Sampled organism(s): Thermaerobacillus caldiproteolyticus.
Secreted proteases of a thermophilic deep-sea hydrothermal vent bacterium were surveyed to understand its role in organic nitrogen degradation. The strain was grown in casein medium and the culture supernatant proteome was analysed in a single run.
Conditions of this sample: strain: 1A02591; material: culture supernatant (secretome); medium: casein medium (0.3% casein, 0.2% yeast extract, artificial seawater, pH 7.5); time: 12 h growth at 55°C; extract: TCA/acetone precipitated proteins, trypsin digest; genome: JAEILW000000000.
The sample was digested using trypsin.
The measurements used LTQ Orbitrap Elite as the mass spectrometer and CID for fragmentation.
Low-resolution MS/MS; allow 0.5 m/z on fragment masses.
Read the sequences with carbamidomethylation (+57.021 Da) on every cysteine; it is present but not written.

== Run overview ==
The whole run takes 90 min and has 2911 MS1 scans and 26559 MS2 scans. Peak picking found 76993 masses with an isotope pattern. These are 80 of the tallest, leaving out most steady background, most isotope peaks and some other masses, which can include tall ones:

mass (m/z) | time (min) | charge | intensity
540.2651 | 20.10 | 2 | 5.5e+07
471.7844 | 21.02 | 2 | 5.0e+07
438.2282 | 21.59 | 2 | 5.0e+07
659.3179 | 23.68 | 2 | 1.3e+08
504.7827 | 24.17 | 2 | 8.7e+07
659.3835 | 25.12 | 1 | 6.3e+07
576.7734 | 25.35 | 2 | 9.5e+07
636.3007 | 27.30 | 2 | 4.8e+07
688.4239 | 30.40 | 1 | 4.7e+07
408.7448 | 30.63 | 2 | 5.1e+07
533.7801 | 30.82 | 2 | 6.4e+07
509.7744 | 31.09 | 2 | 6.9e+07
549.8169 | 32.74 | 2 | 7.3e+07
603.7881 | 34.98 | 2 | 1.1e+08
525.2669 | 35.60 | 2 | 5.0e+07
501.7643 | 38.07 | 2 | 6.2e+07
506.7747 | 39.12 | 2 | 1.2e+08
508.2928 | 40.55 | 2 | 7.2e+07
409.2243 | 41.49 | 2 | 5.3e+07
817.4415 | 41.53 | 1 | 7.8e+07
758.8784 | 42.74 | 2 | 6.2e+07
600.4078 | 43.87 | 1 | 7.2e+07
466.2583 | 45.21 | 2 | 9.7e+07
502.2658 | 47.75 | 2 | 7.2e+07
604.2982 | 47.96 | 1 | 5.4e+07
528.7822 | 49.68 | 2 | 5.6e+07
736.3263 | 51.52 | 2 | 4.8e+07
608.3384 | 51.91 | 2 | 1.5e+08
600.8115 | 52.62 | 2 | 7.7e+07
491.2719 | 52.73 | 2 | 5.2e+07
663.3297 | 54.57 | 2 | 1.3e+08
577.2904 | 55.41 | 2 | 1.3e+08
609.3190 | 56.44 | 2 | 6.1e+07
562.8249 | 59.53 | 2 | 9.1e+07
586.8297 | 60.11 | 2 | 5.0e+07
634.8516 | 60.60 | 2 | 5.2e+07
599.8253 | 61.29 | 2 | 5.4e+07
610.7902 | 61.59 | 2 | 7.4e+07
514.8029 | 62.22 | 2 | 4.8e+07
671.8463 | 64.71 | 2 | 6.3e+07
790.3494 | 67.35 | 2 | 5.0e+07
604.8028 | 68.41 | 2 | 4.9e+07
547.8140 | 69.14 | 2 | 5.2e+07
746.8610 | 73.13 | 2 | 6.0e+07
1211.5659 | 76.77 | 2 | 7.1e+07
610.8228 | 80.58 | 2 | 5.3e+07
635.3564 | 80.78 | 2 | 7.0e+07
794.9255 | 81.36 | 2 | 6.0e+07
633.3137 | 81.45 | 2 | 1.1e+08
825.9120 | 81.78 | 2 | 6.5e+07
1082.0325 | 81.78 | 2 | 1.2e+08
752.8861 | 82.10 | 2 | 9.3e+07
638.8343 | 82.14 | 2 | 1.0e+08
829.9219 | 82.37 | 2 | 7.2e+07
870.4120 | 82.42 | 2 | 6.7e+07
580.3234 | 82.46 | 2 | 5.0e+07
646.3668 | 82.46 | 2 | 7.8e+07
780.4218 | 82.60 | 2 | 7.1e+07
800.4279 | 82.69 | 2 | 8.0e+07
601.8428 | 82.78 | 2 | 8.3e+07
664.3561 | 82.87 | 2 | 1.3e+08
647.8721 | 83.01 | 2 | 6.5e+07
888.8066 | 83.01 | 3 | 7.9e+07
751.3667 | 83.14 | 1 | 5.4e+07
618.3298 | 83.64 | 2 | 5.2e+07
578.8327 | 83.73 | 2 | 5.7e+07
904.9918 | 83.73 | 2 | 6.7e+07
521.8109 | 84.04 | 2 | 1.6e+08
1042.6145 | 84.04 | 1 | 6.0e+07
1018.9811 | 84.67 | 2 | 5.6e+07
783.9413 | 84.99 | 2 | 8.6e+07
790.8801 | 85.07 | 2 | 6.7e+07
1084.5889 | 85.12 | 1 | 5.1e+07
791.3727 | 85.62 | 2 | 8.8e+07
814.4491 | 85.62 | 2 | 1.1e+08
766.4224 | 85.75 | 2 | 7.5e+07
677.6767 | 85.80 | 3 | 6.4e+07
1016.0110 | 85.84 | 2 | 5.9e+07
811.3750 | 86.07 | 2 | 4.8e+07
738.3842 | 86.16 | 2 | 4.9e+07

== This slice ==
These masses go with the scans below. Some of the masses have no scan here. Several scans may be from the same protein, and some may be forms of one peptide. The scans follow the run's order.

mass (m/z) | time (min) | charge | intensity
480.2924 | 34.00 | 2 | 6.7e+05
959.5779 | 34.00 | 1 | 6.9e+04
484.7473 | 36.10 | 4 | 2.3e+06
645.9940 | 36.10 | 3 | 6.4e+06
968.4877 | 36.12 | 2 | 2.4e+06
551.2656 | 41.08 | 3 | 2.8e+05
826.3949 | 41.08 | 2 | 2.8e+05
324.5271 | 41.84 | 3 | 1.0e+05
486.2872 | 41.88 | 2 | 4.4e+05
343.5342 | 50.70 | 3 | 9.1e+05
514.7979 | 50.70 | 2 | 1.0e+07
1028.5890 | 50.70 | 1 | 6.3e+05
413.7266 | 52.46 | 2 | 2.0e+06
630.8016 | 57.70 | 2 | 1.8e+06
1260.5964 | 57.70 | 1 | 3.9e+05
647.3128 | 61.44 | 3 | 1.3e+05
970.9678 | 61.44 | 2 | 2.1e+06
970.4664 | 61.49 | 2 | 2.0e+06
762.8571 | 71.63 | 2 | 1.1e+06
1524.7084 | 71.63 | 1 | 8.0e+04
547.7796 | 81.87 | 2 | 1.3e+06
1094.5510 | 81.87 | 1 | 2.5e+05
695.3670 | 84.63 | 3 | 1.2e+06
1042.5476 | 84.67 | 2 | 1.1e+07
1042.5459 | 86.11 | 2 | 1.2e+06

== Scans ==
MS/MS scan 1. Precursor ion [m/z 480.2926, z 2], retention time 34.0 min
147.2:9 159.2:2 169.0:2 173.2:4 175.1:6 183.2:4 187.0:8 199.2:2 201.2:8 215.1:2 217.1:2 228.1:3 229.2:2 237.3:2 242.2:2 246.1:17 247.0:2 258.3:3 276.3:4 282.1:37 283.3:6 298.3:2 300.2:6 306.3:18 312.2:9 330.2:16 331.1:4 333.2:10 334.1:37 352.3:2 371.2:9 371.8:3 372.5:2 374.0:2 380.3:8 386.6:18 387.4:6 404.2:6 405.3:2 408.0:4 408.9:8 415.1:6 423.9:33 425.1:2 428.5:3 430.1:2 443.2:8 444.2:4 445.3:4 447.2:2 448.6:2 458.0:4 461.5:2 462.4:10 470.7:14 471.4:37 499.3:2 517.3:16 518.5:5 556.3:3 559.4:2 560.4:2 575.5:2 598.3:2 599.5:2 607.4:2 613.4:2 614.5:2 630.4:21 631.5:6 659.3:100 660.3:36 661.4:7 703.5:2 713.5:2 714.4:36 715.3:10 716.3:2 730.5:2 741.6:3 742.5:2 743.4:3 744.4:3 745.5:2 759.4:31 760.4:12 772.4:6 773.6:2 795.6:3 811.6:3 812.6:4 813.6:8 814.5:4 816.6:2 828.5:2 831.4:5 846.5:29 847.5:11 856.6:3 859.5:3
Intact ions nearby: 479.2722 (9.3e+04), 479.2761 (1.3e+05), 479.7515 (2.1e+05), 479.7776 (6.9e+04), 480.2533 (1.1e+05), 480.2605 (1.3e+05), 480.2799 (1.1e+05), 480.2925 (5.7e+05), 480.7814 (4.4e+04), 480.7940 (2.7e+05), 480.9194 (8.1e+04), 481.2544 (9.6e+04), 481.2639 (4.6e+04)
Rank 1: ISEILKEK
Chance of being right: 99%
From: phosphoenolpyruvate--glycerone phosphotransferase (HNR31_002858, A0A7V9Z8K9, Thermaerobacillus caldiproteolyticus)
Marked peaks: 147.2 [y_1]; 173.2 [a_2]; 201.2 [b_2]; 276.3 [y_2]; 312.2 [b_3-18]; 330.2 [b_3]; 371.2 [y_6-18^2]; 404.2 [y_3]; 405.3 [y_3 isotope]; 423.9 [y_7^2]; 443.2 [b_4]; 471.4 [p-18^2]; 499.3 [y_4-18]; 517.3 [y_4]; 518.5 [y_4 isotope]; 556.3 [b_5]; 613.4 [y_5-17]; 630.4 [y_5]; 631.5 [y_5 isotope]; 759.4 [y_6]; 760.4 [y_6 isotope]; 813.6 [b_7]; 814.5 [b_7 isotope]; 828.5 [y_7-18]; 846.5 [y_7]; 847.5 [y_7 isotope]

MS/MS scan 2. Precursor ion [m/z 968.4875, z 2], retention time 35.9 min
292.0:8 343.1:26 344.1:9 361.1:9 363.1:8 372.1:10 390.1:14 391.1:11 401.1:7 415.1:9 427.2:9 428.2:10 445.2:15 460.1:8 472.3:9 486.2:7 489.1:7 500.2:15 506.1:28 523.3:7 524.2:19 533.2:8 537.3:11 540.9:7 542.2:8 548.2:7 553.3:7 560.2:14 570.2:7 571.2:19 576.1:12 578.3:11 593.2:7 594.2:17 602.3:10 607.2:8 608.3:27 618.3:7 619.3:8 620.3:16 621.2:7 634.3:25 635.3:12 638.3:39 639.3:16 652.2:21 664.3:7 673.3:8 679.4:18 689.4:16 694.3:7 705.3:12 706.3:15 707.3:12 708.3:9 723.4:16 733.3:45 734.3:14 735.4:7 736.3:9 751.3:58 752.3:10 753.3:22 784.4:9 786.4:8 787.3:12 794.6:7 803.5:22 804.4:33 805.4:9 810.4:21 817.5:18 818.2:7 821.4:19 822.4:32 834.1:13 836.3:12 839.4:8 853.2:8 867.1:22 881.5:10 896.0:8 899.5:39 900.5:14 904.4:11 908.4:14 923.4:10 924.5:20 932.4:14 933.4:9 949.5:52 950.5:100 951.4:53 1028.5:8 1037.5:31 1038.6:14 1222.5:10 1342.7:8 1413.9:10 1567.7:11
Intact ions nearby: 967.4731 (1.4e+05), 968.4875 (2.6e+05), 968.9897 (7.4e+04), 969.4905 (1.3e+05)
Rank 1: VGLVSGGGSGHEPAHAGYVGK
Chance of being right: 90%
From: phosphoenolpyruvate--glycerone phosphotransferase (HNR31_002858, A0A7V9Z8K9, Thermaerobacillus caldiproteolyticus)
Marked peaks: 428.2 [a_5]; 523.3 [y_5]; 542.2 [a_7]; 553.3 [b_7-17]; 570.2 [b_7]; 594.2 [y_6]; 753.3 [b_10-18]; 784.4 [y_8-18 or y_17^2]; 834.1 [y_18^2]; 881.5 [y_9-18 or y_19-18^2]; 899.5 [y_9]; 900.5 [y_9 isotope]; 908.4 [b_11]; 1028.5 [y_10]; 1037.5 [b_12]; 1038.6 [b_12 isotope]; 1222.5 [y_12]; 1342.7 [b_15]; 1567.7 [y_17]

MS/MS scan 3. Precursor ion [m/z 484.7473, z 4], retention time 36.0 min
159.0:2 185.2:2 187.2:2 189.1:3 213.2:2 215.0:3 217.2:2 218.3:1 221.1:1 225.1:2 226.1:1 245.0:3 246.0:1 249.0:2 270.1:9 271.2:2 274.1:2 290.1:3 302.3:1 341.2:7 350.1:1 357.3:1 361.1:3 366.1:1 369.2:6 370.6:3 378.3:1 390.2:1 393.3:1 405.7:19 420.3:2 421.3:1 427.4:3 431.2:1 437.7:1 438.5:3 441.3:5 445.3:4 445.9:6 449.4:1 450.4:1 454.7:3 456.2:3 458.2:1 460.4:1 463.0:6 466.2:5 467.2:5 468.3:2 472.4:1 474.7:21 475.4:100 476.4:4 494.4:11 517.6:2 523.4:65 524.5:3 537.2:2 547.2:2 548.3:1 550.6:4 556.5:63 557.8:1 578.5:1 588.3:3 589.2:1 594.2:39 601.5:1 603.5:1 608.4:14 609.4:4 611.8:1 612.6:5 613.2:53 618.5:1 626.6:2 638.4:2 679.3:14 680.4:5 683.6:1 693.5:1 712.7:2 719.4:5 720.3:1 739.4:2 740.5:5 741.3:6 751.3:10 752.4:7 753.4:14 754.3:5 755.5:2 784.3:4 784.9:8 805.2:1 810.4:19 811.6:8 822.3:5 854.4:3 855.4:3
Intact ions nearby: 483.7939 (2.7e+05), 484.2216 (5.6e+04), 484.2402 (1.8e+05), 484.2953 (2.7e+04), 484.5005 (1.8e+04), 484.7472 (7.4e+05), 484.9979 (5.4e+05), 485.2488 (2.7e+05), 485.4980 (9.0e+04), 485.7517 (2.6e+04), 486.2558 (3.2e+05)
Rank 1: VGLVSGGGSGHEPAHAGYVGK
Chance of being right: 99%
From: phosphoenolpyruvate--glycerone phosphotransferase (HNR31_002858, A0A7V9Z8K9, Thermaerobacillus caldiproteolyticus)
Marked peaks: 270.1 [b_3]; 369.2 [b_4]; 456.2 [b_5]; 466.2 [y_4]; 475.4 [y_15^3]; 494.4 [y_16^3]; 523.4 [y_5 or y_17^3]; 556.5 [y_18^3]; 594.2 [y_6]; 613.2 [y_20^3]; 753.4 [b_10-18]; 754.3 [b_10-18 isotope]

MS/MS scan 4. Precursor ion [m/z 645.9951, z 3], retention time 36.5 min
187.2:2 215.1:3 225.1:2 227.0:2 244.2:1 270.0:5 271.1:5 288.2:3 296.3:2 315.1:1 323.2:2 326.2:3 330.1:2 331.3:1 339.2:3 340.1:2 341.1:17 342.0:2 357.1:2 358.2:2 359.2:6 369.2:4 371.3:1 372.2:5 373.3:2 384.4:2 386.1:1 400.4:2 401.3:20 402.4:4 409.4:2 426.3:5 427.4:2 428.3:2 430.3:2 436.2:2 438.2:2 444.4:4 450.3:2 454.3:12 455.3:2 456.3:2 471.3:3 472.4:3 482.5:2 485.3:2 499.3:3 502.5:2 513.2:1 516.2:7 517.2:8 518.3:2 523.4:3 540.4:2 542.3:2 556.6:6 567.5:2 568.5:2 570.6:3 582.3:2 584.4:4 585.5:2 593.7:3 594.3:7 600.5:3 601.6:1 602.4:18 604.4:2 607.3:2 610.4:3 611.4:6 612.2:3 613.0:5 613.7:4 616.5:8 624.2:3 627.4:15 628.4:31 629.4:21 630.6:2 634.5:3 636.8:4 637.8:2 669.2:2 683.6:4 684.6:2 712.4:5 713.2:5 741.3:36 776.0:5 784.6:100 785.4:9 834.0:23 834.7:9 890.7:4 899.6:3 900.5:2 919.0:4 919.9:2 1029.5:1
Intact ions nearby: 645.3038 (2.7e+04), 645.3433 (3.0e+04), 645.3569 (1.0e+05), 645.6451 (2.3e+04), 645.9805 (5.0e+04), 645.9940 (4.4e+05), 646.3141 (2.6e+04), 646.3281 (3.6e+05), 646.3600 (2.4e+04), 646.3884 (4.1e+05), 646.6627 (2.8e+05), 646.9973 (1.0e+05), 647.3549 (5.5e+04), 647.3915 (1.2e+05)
Rank 1: VGLVSGGGSGHEPAHAGYVGK
Chance of being right: 99%
From: phosphoenolpyruvate--glycerone phosphotransferase (HNR31_002858, A0A7V9Z8K9, Thermaerobacillus caldiproteolyticus)
Marked peaks: 270.0 [b_3]; 341.1 [a_4]; 369.2 [b_4]; 627.4 [b_8]; 712.4 [y_15^2]; 741.3 [y_16^2]; 784.6 [y_17^2]; 834.0 [y_18^2]; 919.0 [y_20^2]

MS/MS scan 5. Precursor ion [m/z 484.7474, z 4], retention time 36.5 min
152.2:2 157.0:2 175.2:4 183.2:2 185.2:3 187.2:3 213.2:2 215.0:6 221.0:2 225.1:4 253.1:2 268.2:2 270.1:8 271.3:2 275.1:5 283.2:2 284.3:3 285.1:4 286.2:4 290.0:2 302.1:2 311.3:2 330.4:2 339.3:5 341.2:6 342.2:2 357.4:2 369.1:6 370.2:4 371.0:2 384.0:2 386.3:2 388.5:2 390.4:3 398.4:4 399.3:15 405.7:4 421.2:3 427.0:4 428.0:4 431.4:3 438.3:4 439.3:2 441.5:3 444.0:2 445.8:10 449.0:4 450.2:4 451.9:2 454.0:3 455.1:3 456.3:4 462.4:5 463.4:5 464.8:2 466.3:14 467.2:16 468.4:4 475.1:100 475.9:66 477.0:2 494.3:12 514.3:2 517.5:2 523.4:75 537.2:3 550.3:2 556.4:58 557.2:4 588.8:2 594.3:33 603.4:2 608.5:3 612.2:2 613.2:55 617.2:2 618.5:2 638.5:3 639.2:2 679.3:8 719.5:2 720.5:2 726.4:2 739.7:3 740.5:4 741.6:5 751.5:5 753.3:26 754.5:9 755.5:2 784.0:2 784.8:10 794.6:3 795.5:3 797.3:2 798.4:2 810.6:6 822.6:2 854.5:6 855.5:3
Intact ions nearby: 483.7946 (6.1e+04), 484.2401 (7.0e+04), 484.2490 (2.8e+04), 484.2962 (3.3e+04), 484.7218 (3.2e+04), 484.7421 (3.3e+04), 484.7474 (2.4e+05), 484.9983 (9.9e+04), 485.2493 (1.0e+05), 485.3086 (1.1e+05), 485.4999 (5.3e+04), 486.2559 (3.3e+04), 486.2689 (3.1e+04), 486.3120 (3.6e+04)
The same precursor as scan 3. Shared peaks include scan 3's b_4, b_5, y_4, y_6, y_15^3, y_16^3, y_18^3 and y_20^3.
Rank 1: VGLVSGGGSGHEPAHAGYVGK
Chance of being right: 99%
From: phosphoenolpyruvate--glycerone phosphotransferase (HNR31_002858, A0A7V9Z8K9, Thermaerobacillus caldiproteolyticus)
Marked peaks: 270.1 [b_3]; 369.1 [b_4]; 445.8 [b_11-18^2]; 456.3 [b_5]; 466.3 [y_4]; 475.1 [y_15^3]; 494.3 [y_16^3]; 523.4 [y_5 or y_17^3]; 556.4 [y_18^3]; 594.3 [y_6]; 613.2 [y_20^3]; 753.3 [b_10-18]; 754.5 [b_10-18 isotope]; 784.8 [y_17^2]

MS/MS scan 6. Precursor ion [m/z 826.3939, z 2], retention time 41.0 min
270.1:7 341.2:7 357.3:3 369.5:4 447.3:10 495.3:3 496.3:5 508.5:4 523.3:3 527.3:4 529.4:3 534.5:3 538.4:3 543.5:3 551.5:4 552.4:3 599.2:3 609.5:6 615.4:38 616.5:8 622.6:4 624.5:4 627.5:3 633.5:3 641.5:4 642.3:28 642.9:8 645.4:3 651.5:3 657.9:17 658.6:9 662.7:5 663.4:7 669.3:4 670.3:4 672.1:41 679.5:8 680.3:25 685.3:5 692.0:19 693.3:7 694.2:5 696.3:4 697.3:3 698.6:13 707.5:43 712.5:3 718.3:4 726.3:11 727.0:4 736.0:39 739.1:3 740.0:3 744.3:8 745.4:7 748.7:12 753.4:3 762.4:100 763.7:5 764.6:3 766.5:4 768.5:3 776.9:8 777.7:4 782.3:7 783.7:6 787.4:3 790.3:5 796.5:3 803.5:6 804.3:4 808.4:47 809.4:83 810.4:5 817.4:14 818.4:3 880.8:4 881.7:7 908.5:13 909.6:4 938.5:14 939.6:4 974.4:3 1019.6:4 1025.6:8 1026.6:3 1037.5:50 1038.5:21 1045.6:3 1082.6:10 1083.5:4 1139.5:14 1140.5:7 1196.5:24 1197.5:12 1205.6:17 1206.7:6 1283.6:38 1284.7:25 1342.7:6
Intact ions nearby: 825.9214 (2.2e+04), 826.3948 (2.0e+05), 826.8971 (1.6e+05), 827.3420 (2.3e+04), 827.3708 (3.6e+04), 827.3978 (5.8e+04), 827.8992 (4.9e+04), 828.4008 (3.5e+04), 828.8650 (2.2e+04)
Relative to scan 2, the neutral mass is about 284.19 Da lighter. The peaks in common include that scan's b_11, b_12 and b_15. Shifted by that mass, divided by the ion's charge: that scan's y_9 to 615.4 (y_6 here), y_10 to 744.3 (y_7 here), y_12 to 938.5 (y_9 here), y_17 to 1283.6 (y_14 here), y_18^2 to 692.0 (y_15^2 here).
Rank 1: VGLVSGGGSGHEPAHAGY
Chance of being right: 99%
From: phosphoenolpyruvate--glycerone phosphotransferase (HNR31_002858, A0A7V9Z8K9, Thermaerobacillus caldiproteolyticus)
Marked peaks: 447.3 [y_4]; 495.3 [b_6-18]; 615.4 [y_6]; 616.5 [y_6 isotope]; 627.5 [b_8]; 642.3 [y_14^2]; 672.1 [b_15^2]; 692.0 [y_15^2]; 707.5 [b_16^2]; 726.3 [y_7-18]; 736.0 [b_17^2]; 744.3 [y_7]; 748.7 [y_16^2]; 753.4 [b_10-18]; 817.4 [p-18^2]; 908.5 [b_11]; 909.6 [b_11 isotope]; 938.5 [y_9]; 939.6 [y_9 isotope]; 1019.6 [b_12-18]; 1025.6 [y_10]; 1026.6 [y_10 isotope]; 1037.5 [b_12]; 1038.5 [b_12 isotope]; 1082.6 [y_11]; 1083.5 [y_11 isotope]; 1139.5 [y_12]; 1140.5 [y_12 isotope]; 1196.5 [y_13]; 1197.5 [y_13 isotope]; 1205.6 [b_14]; 1206.7 [b_14 isotope]; 1283.6 [y_14]; 1284.7 [y_14 isotope]; 1342.7 [b_15]

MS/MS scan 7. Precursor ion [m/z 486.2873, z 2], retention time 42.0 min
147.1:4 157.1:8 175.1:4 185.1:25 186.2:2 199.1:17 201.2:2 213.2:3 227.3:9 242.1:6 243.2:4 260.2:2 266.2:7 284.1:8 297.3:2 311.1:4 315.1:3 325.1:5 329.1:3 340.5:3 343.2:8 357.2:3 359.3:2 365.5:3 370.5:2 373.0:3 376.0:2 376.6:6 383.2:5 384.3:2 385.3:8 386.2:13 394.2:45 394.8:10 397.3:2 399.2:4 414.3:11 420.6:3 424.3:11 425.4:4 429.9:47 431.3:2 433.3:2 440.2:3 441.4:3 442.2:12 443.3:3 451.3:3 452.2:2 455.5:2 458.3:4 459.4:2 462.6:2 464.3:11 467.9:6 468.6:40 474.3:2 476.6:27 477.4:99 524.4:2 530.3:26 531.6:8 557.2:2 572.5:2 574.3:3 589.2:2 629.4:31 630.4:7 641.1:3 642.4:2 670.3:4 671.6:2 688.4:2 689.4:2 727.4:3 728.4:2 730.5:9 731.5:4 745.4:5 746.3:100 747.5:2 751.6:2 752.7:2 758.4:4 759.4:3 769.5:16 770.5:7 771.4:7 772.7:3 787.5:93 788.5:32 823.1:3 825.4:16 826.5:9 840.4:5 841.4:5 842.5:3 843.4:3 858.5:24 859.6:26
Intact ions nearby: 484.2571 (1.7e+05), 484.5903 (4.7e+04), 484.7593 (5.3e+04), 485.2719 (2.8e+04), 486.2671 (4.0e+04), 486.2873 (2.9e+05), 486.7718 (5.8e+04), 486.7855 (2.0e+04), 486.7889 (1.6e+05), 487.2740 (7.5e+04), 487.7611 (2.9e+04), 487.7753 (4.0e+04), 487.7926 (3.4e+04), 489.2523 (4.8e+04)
Rank 1: IAGTVFVHK
Chance of being right: 99%
From: phosphoenolpyruvate--glycerone phosphotransferase (HNR31_002858, A0A7V9Z8K9, Thermaerobacillus caldiproteolyticus)
Marked peaks: 147.1 [y_1]; 157.1 [a_2]; 185.1 [b_2]; 242.1 [b_3]; 284.1 [y_2]; 343.2 [b_4]; 383.2 [y_3]; 394.2 [y_7^2]; 414.3 [a_5]; 424.3 [b_5-18]; 425.4 [b_5-18 isotope]; 429.9 [y_8^2]; 442.2 [b_5]; 443.3 [b_5 isotope]; 477.4 [p-18^2]; 530.3 [y_4]; 629.4 [y_5]; 630.4 [y_5 isotope]; 688.4 [b_7]; 730.5 [y_6]; 731.5 [y_6 isotope]; 769.5 [y_7-18]; 787.5 [y_7]; 788.5 [y_7 isotope]; 825.4 [b_8]; 826.5 [b_8 isotope]; 841.4 [y_8-17]; 842.5 [y_8-17 isotope]; 858.5 [y_8]

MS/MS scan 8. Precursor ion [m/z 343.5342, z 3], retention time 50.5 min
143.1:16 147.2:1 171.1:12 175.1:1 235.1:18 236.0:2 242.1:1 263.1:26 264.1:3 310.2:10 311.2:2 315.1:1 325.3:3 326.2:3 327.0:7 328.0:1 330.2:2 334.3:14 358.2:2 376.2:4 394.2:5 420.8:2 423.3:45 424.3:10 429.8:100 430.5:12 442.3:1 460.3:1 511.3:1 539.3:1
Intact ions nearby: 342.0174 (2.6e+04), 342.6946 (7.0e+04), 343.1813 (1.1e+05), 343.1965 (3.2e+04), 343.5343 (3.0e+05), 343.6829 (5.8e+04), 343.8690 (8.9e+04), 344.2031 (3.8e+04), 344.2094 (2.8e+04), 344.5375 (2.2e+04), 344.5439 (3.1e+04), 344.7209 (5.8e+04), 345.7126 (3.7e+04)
Rank 1: GIAGTVFVHK
Chance of being right: 98%
From: phosphoenolpyruvate--glycerone phosphotransferase (HNR31_002858, A0A7V9Z8K9, Thermaerobacillus caldiproteolyticus)
Marked peaks: 143.1 [a_2]; 171.1 [b_2]; 394.2 [y_7^2]; 420.8 [y_8-18^2]; 429.8 [y_8^2]

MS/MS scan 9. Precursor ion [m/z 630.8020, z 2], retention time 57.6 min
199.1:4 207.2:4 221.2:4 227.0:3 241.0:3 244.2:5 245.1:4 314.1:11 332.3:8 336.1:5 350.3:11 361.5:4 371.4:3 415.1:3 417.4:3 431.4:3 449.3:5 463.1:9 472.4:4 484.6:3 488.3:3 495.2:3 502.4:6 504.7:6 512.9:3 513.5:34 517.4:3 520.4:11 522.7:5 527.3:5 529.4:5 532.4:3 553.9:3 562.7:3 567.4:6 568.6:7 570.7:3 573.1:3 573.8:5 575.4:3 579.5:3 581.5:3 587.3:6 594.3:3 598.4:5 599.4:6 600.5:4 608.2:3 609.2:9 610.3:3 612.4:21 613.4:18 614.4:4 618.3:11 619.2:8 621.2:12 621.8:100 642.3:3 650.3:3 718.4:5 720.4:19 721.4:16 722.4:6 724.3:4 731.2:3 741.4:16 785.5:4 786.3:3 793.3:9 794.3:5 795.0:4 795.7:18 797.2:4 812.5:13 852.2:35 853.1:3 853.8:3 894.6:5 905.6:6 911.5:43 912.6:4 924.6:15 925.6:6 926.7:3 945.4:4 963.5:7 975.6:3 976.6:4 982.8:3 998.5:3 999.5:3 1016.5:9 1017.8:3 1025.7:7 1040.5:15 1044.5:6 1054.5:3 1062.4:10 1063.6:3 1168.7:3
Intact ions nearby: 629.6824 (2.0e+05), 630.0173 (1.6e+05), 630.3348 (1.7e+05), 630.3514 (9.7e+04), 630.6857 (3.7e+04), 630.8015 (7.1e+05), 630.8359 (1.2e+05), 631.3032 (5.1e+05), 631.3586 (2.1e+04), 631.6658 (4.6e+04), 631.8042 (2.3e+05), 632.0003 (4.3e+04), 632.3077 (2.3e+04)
Rank 1: VVVNDDVAVEDS
Chance of being right: 99%
From: phosphoenolpyruvate--glycerone phosphotransferase (HNR31_002858, A0A7V9Z8K9, Thermaerobacillus caldiproteolyticus)
Marked peaks: 199.1 [b_2]; 221.2 [y_2]; 332.3 [y_3-18]; 350.3 [y_3]; 449.3 [y_4]; 520.4 [y_5]; 527.3 [b_5]; 621.8 [p-18^2]; 642.3 [b_6]; 724.3 [b_7-17]; 741.4 [b_7]; 812.5 [b_8]; 911.5 [b_9]; 912.6 [b_9 isotope]; 945.4 [y_9-18]; 963.5 [y_9]; 1040.5 [b_10]; 1044.5 [y_10-18]; 1062.4 [y_10]; 1063.6 [y_10 isotope]

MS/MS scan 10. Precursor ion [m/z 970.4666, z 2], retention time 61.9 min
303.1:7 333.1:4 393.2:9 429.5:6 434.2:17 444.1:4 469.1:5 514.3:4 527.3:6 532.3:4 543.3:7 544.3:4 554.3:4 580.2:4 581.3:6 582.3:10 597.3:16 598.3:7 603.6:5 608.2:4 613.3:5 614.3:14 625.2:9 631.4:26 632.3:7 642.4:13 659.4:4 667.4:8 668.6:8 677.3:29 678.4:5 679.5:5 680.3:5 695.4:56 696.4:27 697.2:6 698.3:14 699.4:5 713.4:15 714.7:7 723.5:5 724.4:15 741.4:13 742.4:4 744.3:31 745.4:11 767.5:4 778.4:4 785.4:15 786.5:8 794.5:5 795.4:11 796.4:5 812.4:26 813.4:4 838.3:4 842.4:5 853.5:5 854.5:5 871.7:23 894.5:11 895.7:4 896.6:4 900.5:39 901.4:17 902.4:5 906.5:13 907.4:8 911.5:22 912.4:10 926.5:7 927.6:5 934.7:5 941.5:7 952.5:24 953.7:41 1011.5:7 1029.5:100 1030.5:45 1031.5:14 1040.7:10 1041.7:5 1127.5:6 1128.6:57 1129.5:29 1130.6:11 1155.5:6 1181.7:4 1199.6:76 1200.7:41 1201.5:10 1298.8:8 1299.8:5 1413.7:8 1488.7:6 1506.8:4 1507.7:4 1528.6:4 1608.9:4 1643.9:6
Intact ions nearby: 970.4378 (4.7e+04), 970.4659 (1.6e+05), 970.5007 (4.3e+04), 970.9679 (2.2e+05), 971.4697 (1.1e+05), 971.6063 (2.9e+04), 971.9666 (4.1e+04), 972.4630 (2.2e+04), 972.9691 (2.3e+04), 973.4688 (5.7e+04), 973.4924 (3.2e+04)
Compared with scan 9, the neutral mass is about 679.33 Da heavier. Shared peaks include that scan's b_5, b_6, b_7, b_8, b_9 and b_10. Moved by the same mass: that scan's y_2 to 900.5 (y_8 here), y_3 to 1029.5 (y_9 here), y_4 to 1128.6 (y_10 here), y_5 to 1199.6 (y_11 here).
Rank 1: VVVNDDVAVEDSTYTTGR
Chance of being right: 99%
From: phosphoenolpyruvate--glycerone phosphotransferase (HNR31_002858, A0A7V9Z8K9, Thermaerobacillus caldiproteolyticus)
Marked peaks: 333.1 [y_3]; 434.2 [y_4]; 527.3 [b_5]; 580.2 [y_5-17]; 597.3 [y_5]; 598.3 [y_5 isotope]; 614.3 [a_6]; 625.2 [b_6-17]; 642.4 [b_6]; 680.3 [y_6-18]; 698.3 [y_6]; 699.4 [y_6 isotope]; 713.4 [a_7]; 723.5 [b_7-18]; 724.4 [b_7-17]; 741.4 [b_7]; 742.4 [b_7 isotope]; 785.4 [y_7]; 786.5 [y_7 isotope]; 794.5 [b_8-18]; 795.4 [b_8-17]; 796.4 [b_8-17 isotope]; 812.4 [b_8]; 813.4 [b_8 isotope]; 871.7 [y_16^2]; 894.5 [b_9-17]; 900.5 [y_8]; 901.4 [y_8 isotope]; 911.5 [b_9]; 912.4 [b_9 isotope]; 1011.5 [y_9-18]; 1029.5 [y_9]; 1030.5 [y_9 isotope]; 1040.7 [b_10]; 1041.7 [b_10 isotope]; 1128.6 [y_10]; 1129.5 [y_10 isotope]; 1155.5 [b_11]; 1181.7 [y_11-18]; 1199.6 [y_11]; 1200.7 [y_11 isotope]; 1298.8 [y_12]; 1299.8 [y_12 isotope]; 1413.7 [y_13]; 1488.7 [b_14-18]; 1506.8 [b_14]; 1507.7 [b_14 isotope]; 1528.6 [y_14]

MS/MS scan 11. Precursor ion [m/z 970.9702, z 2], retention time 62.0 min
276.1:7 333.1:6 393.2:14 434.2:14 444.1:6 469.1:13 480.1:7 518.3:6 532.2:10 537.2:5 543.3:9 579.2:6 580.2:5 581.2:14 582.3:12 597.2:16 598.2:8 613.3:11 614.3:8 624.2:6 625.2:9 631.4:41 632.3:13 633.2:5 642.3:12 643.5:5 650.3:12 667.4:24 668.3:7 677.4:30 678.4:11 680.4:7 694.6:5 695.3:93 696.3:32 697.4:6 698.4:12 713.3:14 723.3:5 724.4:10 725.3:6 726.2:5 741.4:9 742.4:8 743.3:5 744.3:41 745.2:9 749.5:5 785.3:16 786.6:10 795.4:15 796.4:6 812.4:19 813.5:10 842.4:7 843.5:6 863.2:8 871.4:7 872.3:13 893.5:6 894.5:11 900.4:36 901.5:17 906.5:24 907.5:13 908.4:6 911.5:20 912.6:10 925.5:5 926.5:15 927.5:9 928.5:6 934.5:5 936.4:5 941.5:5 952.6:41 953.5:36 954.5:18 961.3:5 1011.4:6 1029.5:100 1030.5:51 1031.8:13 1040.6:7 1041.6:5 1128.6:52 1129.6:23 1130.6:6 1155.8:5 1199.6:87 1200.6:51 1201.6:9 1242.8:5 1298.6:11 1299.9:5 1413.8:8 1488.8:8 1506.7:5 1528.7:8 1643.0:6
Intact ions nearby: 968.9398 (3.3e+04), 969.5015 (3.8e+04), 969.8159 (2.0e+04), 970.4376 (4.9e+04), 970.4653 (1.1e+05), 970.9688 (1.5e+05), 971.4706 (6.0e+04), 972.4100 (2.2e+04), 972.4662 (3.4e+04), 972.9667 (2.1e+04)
Rank 1: VVVNDDVAVEDSTYTTGR isolated at M+1
Chance of being right: 99%
From: phosphoenolpyruvate--glycerone phosphotransferase (HNR31_002858, A0A7V9Z8K9, Thermaerobacillus caldiproteolyticus)
Marked peaks: 333.1 [y_3]; 434.2 [y_4]; 579.2 [y_5-18]; 597.2 [y_5]; 598.2 [y_5 isotope]; 625.2 [b_6-17]; 642.3 [b_6]; 650.3 [y_12^2]; 680.4 [y_6-18]; 698.4 [y_6]; 723.3 [b_7-18]; 724.4 [b_7-17]; 741.4 [b_7]; 785.3 [y_7]; 795.4 [b_8-17]; 796.4 [b_8-17 isotope]; 812.4 [b_8]; 813.5 [b_8 isotope]; 871.4 [y_16^2]; 893.5 [b_9-18]; 894.5 [b_9-17]; 900.4 [y_8]; 901.5 [y_8 isotope]; 911.5 [b_9]; 912.6 [b_9 isotope]; 1011.4 [y_9-18]; 1029.5 [y_9]; 1030.5 [y_9 isotope]; 1040.6 [b_10]; 1041.6 [b_10 isotope]; 1128.6 [y_10]; 1129.6 [y_10 isotope]; 1199.6 [y_11]; 1200.6 [y_11 isotope]; 1298.6 [y_12]; 1488.8 [b_14-18]; 1506.7 [b_14]; 1528.7 [y_14]

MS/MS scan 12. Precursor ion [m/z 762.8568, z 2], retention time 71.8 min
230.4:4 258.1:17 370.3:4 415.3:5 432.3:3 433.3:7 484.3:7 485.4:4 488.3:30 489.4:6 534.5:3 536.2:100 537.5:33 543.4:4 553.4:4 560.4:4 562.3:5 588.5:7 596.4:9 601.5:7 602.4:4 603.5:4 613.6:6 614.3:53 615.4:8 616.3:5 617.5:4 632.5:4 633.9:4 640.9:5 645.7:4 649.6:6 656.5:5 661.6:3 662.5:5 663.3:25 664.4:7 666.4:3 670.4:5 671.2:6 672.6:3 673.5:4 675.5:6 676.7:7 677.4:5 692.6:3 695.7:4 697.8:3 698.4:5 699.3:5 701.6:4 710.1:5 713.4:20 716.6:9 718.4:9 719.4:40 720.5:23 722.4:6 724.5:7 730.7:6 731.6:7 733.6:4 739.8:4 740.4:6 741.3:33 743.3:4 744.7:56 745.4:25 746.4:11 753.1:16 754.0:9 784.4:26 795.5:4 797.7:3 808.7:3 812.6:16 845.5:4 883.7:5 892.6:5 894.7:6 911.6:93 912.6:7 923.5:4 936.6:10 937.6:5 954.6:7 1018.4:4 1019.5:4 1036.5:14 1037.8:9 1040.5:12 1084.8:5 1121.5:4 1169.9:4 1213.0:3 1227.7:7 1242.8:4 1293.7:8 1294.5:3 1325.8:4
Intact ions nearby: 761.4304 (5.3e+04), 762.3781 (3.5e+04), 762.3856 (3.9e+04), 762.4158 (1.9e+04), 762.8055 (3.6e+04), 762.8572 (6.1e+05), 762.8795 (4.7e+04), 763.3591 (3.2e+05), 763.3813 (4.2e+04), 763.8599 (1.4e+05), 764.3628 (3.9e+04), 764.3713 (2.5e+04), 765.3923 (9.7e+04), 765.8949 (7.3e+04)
Against scan 9, the neutral mass is about 264.11 Da heavier. Shared peaks include scan 9's b_7, b_8, b_9 and b_10. Moved by the same mass: scan 9's y_3 to 614.3 (y_5 here), y_4 to 713.4 (y_6 here), y_5 to 784.4 (y_7 here).
Rank 1: VVVNDDVAVEDSTY
Chance of being right: 99%
From: phosphoenolpyruvate--glycerone phosphotransferase (HNR31_002858, A0A7V9Z8K9, Thermaerobacillus caldiproteolyticus)
Marked peaks: 370.3 [y_3]; 614.3 [y_5]; 615.4 [y_5 isotope]; 713.4 [y_6]; 724.5 [b_7-17]; 741.3 [b_7]; 784.4 [y_7]; 795.5 [b_8-17]; 812.6 [b_8]; 911.6 [b_9]; 912.6 [b_9 isotope]; 1040.5 [b_10]

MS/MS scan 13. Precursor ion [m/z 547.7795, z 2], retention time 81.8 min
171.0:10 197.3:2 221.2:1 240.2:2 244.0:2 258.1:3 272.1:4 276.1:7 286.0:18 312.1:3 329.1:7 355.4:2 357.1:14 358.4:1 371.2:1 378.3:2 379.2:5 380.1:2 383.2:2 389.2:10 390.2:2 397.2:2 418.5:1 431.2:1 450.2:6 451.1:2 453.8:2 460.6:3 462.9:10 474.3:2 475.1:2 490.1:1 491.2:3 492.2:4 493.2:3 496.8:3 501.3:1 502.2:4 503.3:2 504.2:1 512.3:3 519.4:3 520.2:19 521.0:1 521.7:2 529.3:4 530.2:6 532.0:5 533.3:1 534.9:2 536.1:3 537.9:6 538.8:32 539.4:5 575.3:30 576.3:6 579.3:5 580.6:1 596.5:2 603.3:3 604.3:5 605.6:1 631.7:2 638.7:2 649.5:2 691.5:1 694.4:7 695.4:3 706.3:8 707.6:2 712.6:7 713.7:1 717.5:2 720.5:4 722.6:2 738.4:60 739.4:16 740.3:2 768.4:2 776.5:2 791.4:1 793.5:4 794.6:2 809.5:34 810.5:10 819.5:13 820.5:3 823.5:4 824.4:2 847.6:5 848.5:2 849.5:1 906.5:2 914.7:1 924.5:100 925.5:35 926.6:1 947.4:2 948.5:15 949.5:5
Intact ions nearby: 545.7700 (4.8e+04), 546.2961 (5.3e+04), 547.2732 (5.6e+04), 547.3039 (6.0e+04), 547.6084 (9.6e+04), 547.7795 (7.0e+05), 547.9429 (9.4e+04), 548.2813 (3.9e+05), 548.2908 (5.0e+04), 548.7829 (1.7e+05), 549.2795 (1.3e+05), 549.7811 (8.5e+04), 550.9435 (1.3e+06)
Rank 1: GLDAYWIEK
Chance of being right: 99%
From: Cytochrome c oxidase subunit 1 (HNR31_000892, A0A7V9Z4W2, Thermaerobacillus caldiproteolyticus)
Marked peaks: 171.0 [b_2]; 286.0 [b_3]; 357.1 [b_4]; 389.2 [y_3]; 390.2 [y_3 isotope]; 462.9 [y_7^2]; 492.2 [a_5]; 502.2 [b_5-18]; 520.2 [b_5]; 521.0 [b_5 isotope]; 538.8 [p-18^2]; 575.3 [y_4]; 576.3 [y_4 isotope]; 706.3 [b_6]; 738.4 [y_5]; 739.4 [y_5 isotope]; 809.5 [y_6]; 810.5 [y_6 isotope]; 819.5 [b_7]; 820.5 [b_7 isotope]; 924.5 [y_7]; 925.5 [y_7 isotope]; 948.5 [b_8]; 949.5 [b_8 isotope]

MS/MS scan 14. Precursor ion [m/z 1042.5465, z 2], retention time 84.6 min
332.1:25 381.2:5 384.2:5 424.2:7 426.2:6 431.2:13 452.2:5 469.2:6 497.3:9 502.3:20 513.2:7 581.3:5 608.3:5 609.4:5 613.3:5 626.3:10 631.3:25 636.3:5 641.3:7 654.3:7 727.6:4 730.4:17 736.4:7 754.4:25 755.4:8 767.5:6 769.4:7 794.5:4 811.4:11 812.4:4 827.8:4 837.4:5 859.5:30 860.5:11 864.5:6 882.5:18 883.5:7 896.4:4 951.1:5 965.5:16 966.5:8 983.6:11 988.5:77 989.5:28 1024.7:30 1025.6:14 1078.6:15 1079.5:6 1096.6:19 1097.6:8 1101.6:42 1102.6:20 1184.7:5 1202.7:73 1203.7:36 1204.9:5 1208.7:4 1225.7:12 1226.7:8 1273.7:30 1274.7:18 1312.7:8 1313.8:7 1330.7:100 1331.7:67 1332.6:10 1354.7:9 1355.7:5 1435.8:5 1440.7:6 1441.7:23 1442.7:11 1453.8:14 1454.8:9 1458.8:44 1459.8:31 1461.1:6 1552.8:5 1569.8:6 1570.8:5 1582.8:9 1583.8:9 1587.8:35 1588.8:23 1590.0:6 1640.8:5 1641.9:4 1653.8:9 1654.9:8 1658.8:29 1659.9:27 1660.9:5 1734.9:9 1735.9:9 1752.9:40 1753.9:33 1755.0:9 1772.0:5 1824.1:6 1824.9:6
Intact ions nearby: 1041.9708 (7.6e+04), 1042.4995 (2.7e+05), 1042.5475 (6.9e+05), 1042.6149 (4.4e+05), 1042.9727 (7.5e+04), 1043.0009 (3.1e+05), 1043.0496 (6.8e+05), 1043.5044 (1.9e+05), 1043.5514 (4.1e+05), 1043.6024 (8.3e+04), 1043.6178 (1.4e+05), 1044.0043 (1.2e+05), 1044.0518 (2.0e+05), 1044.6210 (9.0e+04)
Rank 1: IAGALAEQGATLEEVEAVANK
Chance of being right: 99%
From: phosphoenolpyruvate--glycerone phosphotransferase (HNR31_002858, A0A7V9Z8K9, Thermaerobacillus caldiproteolyticus)
Marked peaks: 332.1 [y_3]; 426.2 [b_5]; 431.2 [y_4]; 497.3 [b_6]; 502.3 [y_5]; 608.3 [b_7-18]; 609.4 [b_7-17]; 613.3 [y_6-18]; 626.3 [b_7]; 631.3 [y_6]; 730.4 [y_7]; 736.4 [b_8-18]; 754.4 [b_8]; 755.4 [b_8 isotope]; 794.5 [b_9-17]; 811.4 [b_9]; 812.4 [b_9 isotope]; 859.5 [y_8]; 860.5 [y_8 isotope]; 864.5 [b_10-18]; 882.5 [b_10]; 883.5 [b_10 isotope]; 965.5 [b_11-18]; 983.6 [b_11]; 988.5 [y_9]; 989.5 [y_9 isotope]; 1078.6 [b_12-18]; 1096.6 [b_12]; 1097.6 [b_12 isotope]; 1101.6 [y_10]; 1102.6 [y_10 isotope]; 1184.7 [y_11-18]; 1202.7 [y_11]; 1203.7 [y_11 isotope]; 1208.7 [b_13-17]; 1225.7 [b_13]; 1226.7 [b_13 isotope]; 1273.7 [y_12]; 1274.7 [y_12 isotope]; 1312.7 [y_13-18]; 1313.8 [y_13-18 isotope]; 1330.7 [y_13]; 1331.7 [y_13 isotope]; 1354.7 [b_14]; 1355.7 [b_14 isotope]; 1435.8 [b_15-18]; 1440.7 [y_14-18]; 1441.7 [y_14-17]; 1442.7 [y_14-17 isotope]; 1453.8 [b_15]; 1454.8 [b_15 isotope]; 1458.8 [y_14]; 1459.8 [y_14 isotope]; 1569.8 [y_15-18]; 1582.8 [b_16]; 1583.8 [b_16 isotope]; 1587.8 [y_15]; 1588.8 [y_15 isotope]; 1640.8 [y_16-18]; 1653.8 [b_17]; 1654.9 [b_17 isotope]; 1658.8 [y_16]; 1659.9 [y_16 isotope]; 1734.9 [b_18-18]; 1752.9 [b_18]; 1753.9 [b_18 isotope]; 1772.0 [y_17]; 1824.1 [b_19]

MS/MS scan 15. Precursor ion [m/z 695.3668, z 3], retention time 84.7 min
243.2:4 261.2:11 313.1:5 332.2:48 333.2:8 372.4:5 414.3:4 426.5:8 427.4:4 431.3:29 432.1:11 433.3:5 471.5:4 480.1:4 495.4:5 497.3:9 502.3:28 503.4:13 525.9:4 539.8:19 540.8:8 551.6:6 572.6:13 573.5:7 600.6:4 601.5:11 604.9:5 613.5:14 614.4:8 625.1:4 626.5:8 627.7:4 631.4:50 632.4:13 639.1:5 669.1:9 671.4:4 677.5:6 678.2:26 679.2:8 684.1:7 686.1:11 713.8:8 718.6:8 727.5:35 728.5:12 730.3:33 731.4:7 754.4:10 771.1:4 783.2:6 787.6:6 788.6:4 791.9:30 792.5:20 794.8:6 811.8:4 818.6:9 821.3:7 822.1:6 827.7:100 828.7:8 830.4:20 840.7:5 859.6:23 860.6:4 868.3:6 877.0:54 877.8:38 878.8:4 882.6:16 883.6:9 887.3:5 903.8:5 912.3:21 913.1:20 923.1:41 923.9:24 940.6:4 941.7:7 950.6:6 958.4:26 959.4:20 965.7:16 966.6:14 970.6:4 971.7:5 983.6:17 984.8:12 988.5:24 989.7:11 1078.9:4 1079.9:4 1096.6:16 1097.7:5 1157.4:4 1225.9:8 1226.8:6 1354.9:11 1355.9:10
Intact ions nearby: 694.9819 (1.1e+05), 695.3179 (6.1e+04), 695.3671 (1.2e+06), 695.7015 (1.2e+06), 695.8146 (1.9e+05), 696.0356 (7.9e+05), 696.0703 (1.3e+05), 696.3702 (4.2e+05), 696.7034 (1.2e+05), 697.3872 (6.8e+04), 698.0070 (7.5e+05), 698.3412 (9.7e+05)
The same neutral mass as scan 14, in a different charge state and at about the same time. Shared peaks include that scan's b_11, b_12, y_3, y_4, y_5, y_6, y_8 and y_9.
Rank 1: IAGALAEQGATLEEVEAVANK
Chance of being right: 99%
From: phosphoenolpyruvate--glycerone phosphotransferase (HNR31_002858, A0A7V9Z8K9, Thermaerobacillus caldiproteolyticus)
Marked peaks: 243.2 [y_2-18]; 261.2 [y_2]; 313.1 [b_4]; 332.2 [y_3]; 414.3 [y_4-17]; 431.3 [y_4]; 432.1 [y_4 isotope]; 497.3 [b_6]; 502.3 [y_5]; 503.4 [y_5 isotope]; 539.8 [b_12-18^2]; 613.5 [b_13^2]; 626.5 [b_7]; 627.7 [b_7 isotope]; 631.4 [y_6]; 632.4 [y_6 isotope]; 669.1 [b_14-18^2]; 678.2 [b_14^2]; 727.5 [b_15^2]; 730.3 [y_7 or y_14^2]; 754.4 [b_8]; 791.9 [b_16^2]; 818.6 [b_17-18^2]; 827.7 [b_17^2]; 830.4 [y_16^2]; 859.6 [y_8]; 860.6 [y_8 isotope]; 877.0 [b_18^2]; 882.6 [b_10]; 883.6 [b_10 isotope]; 950.6 [y_19^2]; 970.6 [y_9-18]; 983.6 [b_11]; 984.8 [b_11 isotope]; 988.5 [y_9]; 1096.6 [b_12]; 1097.7 [b_12 isotope]

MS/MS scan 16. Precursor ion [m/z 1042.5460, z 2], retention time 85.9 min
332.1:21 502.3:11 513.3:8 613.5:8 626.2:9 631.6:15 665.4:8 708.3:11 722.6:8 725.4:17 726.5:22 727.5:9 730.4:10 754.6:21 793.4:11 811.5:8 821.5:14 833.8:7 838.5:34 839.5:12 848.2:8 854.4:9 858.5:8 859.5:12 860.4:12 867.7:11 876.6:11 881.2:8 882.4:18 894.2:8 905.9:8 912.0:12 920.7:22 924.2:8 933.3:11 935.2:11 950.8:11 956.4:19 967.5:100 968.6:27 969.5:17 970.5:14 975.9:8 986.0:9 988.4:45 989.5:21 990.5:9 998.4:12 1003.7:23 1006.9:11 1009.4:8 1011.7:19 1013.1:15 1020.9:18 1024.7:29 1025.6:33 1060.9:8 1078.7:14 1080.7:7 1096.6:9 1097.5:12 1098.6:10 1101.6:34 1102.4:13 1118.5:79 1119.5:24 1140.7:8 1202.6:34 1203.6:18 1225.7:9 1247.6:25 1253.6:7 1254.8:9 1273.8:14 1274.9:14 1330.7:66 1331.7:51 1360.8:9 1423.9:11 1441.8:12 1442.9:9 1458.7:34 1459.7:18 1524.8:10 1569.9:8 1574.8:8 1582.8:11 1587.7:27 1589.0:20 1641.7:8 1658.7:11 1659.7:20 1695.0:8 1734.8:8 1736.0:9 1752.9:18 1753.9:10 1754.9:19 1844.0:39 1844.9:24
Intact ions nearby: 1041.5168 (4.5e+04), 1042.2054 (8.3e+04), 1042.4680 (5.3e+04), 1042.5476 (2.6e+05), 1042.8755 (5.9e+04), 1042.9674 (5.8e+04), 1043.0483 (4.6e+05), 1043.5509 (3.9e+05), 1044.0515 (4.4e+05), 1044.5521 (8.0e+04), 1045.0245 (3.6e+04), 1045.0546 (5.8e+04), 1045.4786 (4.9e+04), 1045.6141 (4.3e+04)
Same precursor as scan 14. Shared peaks include scan 14's y_8, y_9, y_10, y_11, y_13, y_14, y_15 and y_16.
Rank 1: IAGALAEQGATLEEVEAVANK
Chance of being right: 99%
From: phosphoenolpyruvate--glycerone phosphotransferase (HNR31_002858, A0A7V9Z8K9, Thermaerobacillus caldiproteolyticus)
Marked peaks: 332.1 [y_3]; 502.3 [y_5]; 626.2 [b_7]; 730.4 [y_7]; 793.4 [b_9-18]; 811.5 [b_9]; 854.4 [a_10]; 859.5 [y_8]; 882.4 [b_10]; 986.0 [y_20^2]; 988.4 [y_9]; 989.5 [y_9 isotope]; 1096.6 [b_12]; 1101.6 [y_10]; 1102.4 [y_10 isotope]; 1202.6 [y_11]; 1203.6 [y_11 isotope]; 1225.7 [b_13]; 1330.7 [y_13]; 1331.7 [y_13 isotope]; 1458.7 [y_14]; 1459.7 [y_14 isotope]; 1569.9 [y_15-18]; 1582.8 [b_16]; 1587.7 [y_15]; 1641.7 [y_16-17]; 1658.7 [y_16]; 1734.8 [b_18-18]; 1736.0 [b_18-18 isotope]; 1752.9 [b_18]; 1753.9 [b_18 isotope]

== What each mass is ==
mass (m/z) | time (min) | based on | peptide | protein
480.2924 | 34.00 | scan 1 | ISEILKEK | phosphoenolpyruvate--glycerone phosphotransferase (A0A7V9Z8K9)
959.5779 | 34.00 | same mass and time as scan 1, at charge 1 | ISEILKEK | phosphoenolpyruvate--glycerone phosphotransferase (A0A7V9Z8K9)
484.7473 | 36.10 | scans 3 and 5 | VGLVSGGGSGHEPAHAGYVGK | phosphoenolpyruvate--glycerone phosphotransferase (A0A7V9Z8K9)
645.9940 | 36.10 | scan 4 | VGLVSGGGSGHEPAHAGYVGK | phosphoenolpyruvate--glycerone phosphotransferase (A0A7V9Z8K9)
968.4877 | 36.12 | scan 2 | VGLVSGGGSGHEPAHAGYVGK | phosphoenolpyruvate--glycerone phosphotransferase (A0A7V9Z8K9)
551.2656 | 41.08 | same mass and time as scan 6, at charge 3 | VGLVSGGGSGHEPAHAGY | phosphoenolpyruvate--glycerone phosphotransferase (A0A7V9Z8K9)
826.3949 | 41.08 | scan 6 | VGLVSGGGSGHEPAHAGY | phosphoenolpyruvate--glycerone phosphotransferase (A0A7V9Z8K9)
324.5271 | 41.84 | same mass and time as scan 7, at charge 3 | IAGTVFVHK | phosphoenolpyruvate--glycerone phosphotransferase (A0A7V9Z8K9)
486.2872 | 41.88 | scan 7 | IAGTVFVHK | phosphoenolpyruvate--glycerone phosphotransferase (A0A7V9Z8K9)
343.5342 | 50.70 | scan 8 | GIAGTVFVHK | phosphoenolpyruvate--glycerone phosphotransferase (A0A7V9Z8K9)
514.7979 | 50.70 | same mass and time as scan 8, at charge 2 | GIAGTVFVHK | phosphoenolpyruvate--glycerone phosphotransferase (A0A7V9Z8K9)
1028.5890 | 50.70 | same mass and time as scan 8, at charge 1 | GIAGTVFVHK | phosphoenolpyruvate--glycerone phosphotransferase (A0A7V9Z8K9)
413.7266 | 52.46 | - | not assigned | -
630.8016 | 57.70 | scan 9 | VVVNDDVAVEDS | phosphoenolpyruvate--glycerone phosphotransferase (A0A7V9Z8K9)
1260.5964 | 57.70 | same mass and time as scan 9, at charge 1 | VVVNDDVAVEDS | phosphoenolpyruvate--glycerone phosphotransferase (A0A7V9Z8K9)
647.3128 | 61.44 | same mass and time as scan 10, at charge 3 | VVVNDDVAVEDSTYTTGR | phosphoenolpyruvate--glycerone phosphotransferase (A0A7V9Z8K9)
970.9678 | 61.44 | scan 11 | VVVNDDVAVEDSTYTTGR isolated at M+1 | phosphoenolpyruvate--glycerone phosphotransferase (A0A7V9Z8K9)
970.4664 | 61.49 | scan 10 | VVVNDDVAVEDSTYTTGR | phosphoenolpyruvate--glycerone phosphotransferase (A0A7V9Z8K9)
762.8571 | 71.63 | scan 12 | VVVNDDVAVEDSTY | phosphoenolpyruvate--glycerone phosphotransferase (A0A7V9Z8K9)
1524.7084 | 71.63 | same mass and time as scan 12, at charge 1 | VVVNDDVAVEDSTY | phosphoenolpyruvate--glycerone phosphotransferase (A0A7V9Z8K9)
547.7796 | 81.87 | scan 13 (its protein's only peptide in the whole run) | GLDAYWIEK | Cytochrome c oxidase subunit 1 (A0A7V9Z4W2) (rests on one peptide)
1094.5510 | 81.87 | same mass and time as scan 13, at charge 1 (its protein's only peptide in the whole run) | GLDAYWIEK | Cytochrome c oxidase subunit 1 (A0A7V9Z4W2) (rests on one peptide)
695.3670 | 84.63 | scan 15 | IAGALAEQGATLEEVEAVANK | phosphoenolpyruvate--glycerone phosphotransferase (A0A7V9Z8K9)
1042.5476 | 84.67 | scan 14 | IAGALAEQGATLEEVEAVANK | phosphoenolpyruvate--glycerone phosphotransferase (A0A7V9Z8K9)
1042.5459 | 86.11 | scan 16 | IAGALAEQGATLEEVEAVANK | phosphoenolpyruvate--glycerone phosphotransferase (A0A7V9Z8K9)

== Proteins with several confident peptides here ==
- Scans 1, 2, 3, 4, 5, 6, 7, 8, 9, 10, 11, 12, 14, 15 and 16: 9 peptides of phosphoenolpyruvate--glycerone phosphotransferase (HNR31_002858, A0A7V9Z8K9, Thermaerobacillus caldiproteolyticus). These scans cover residues 47-67, 131-148, 150-180 and 277-284 of its 331 residues.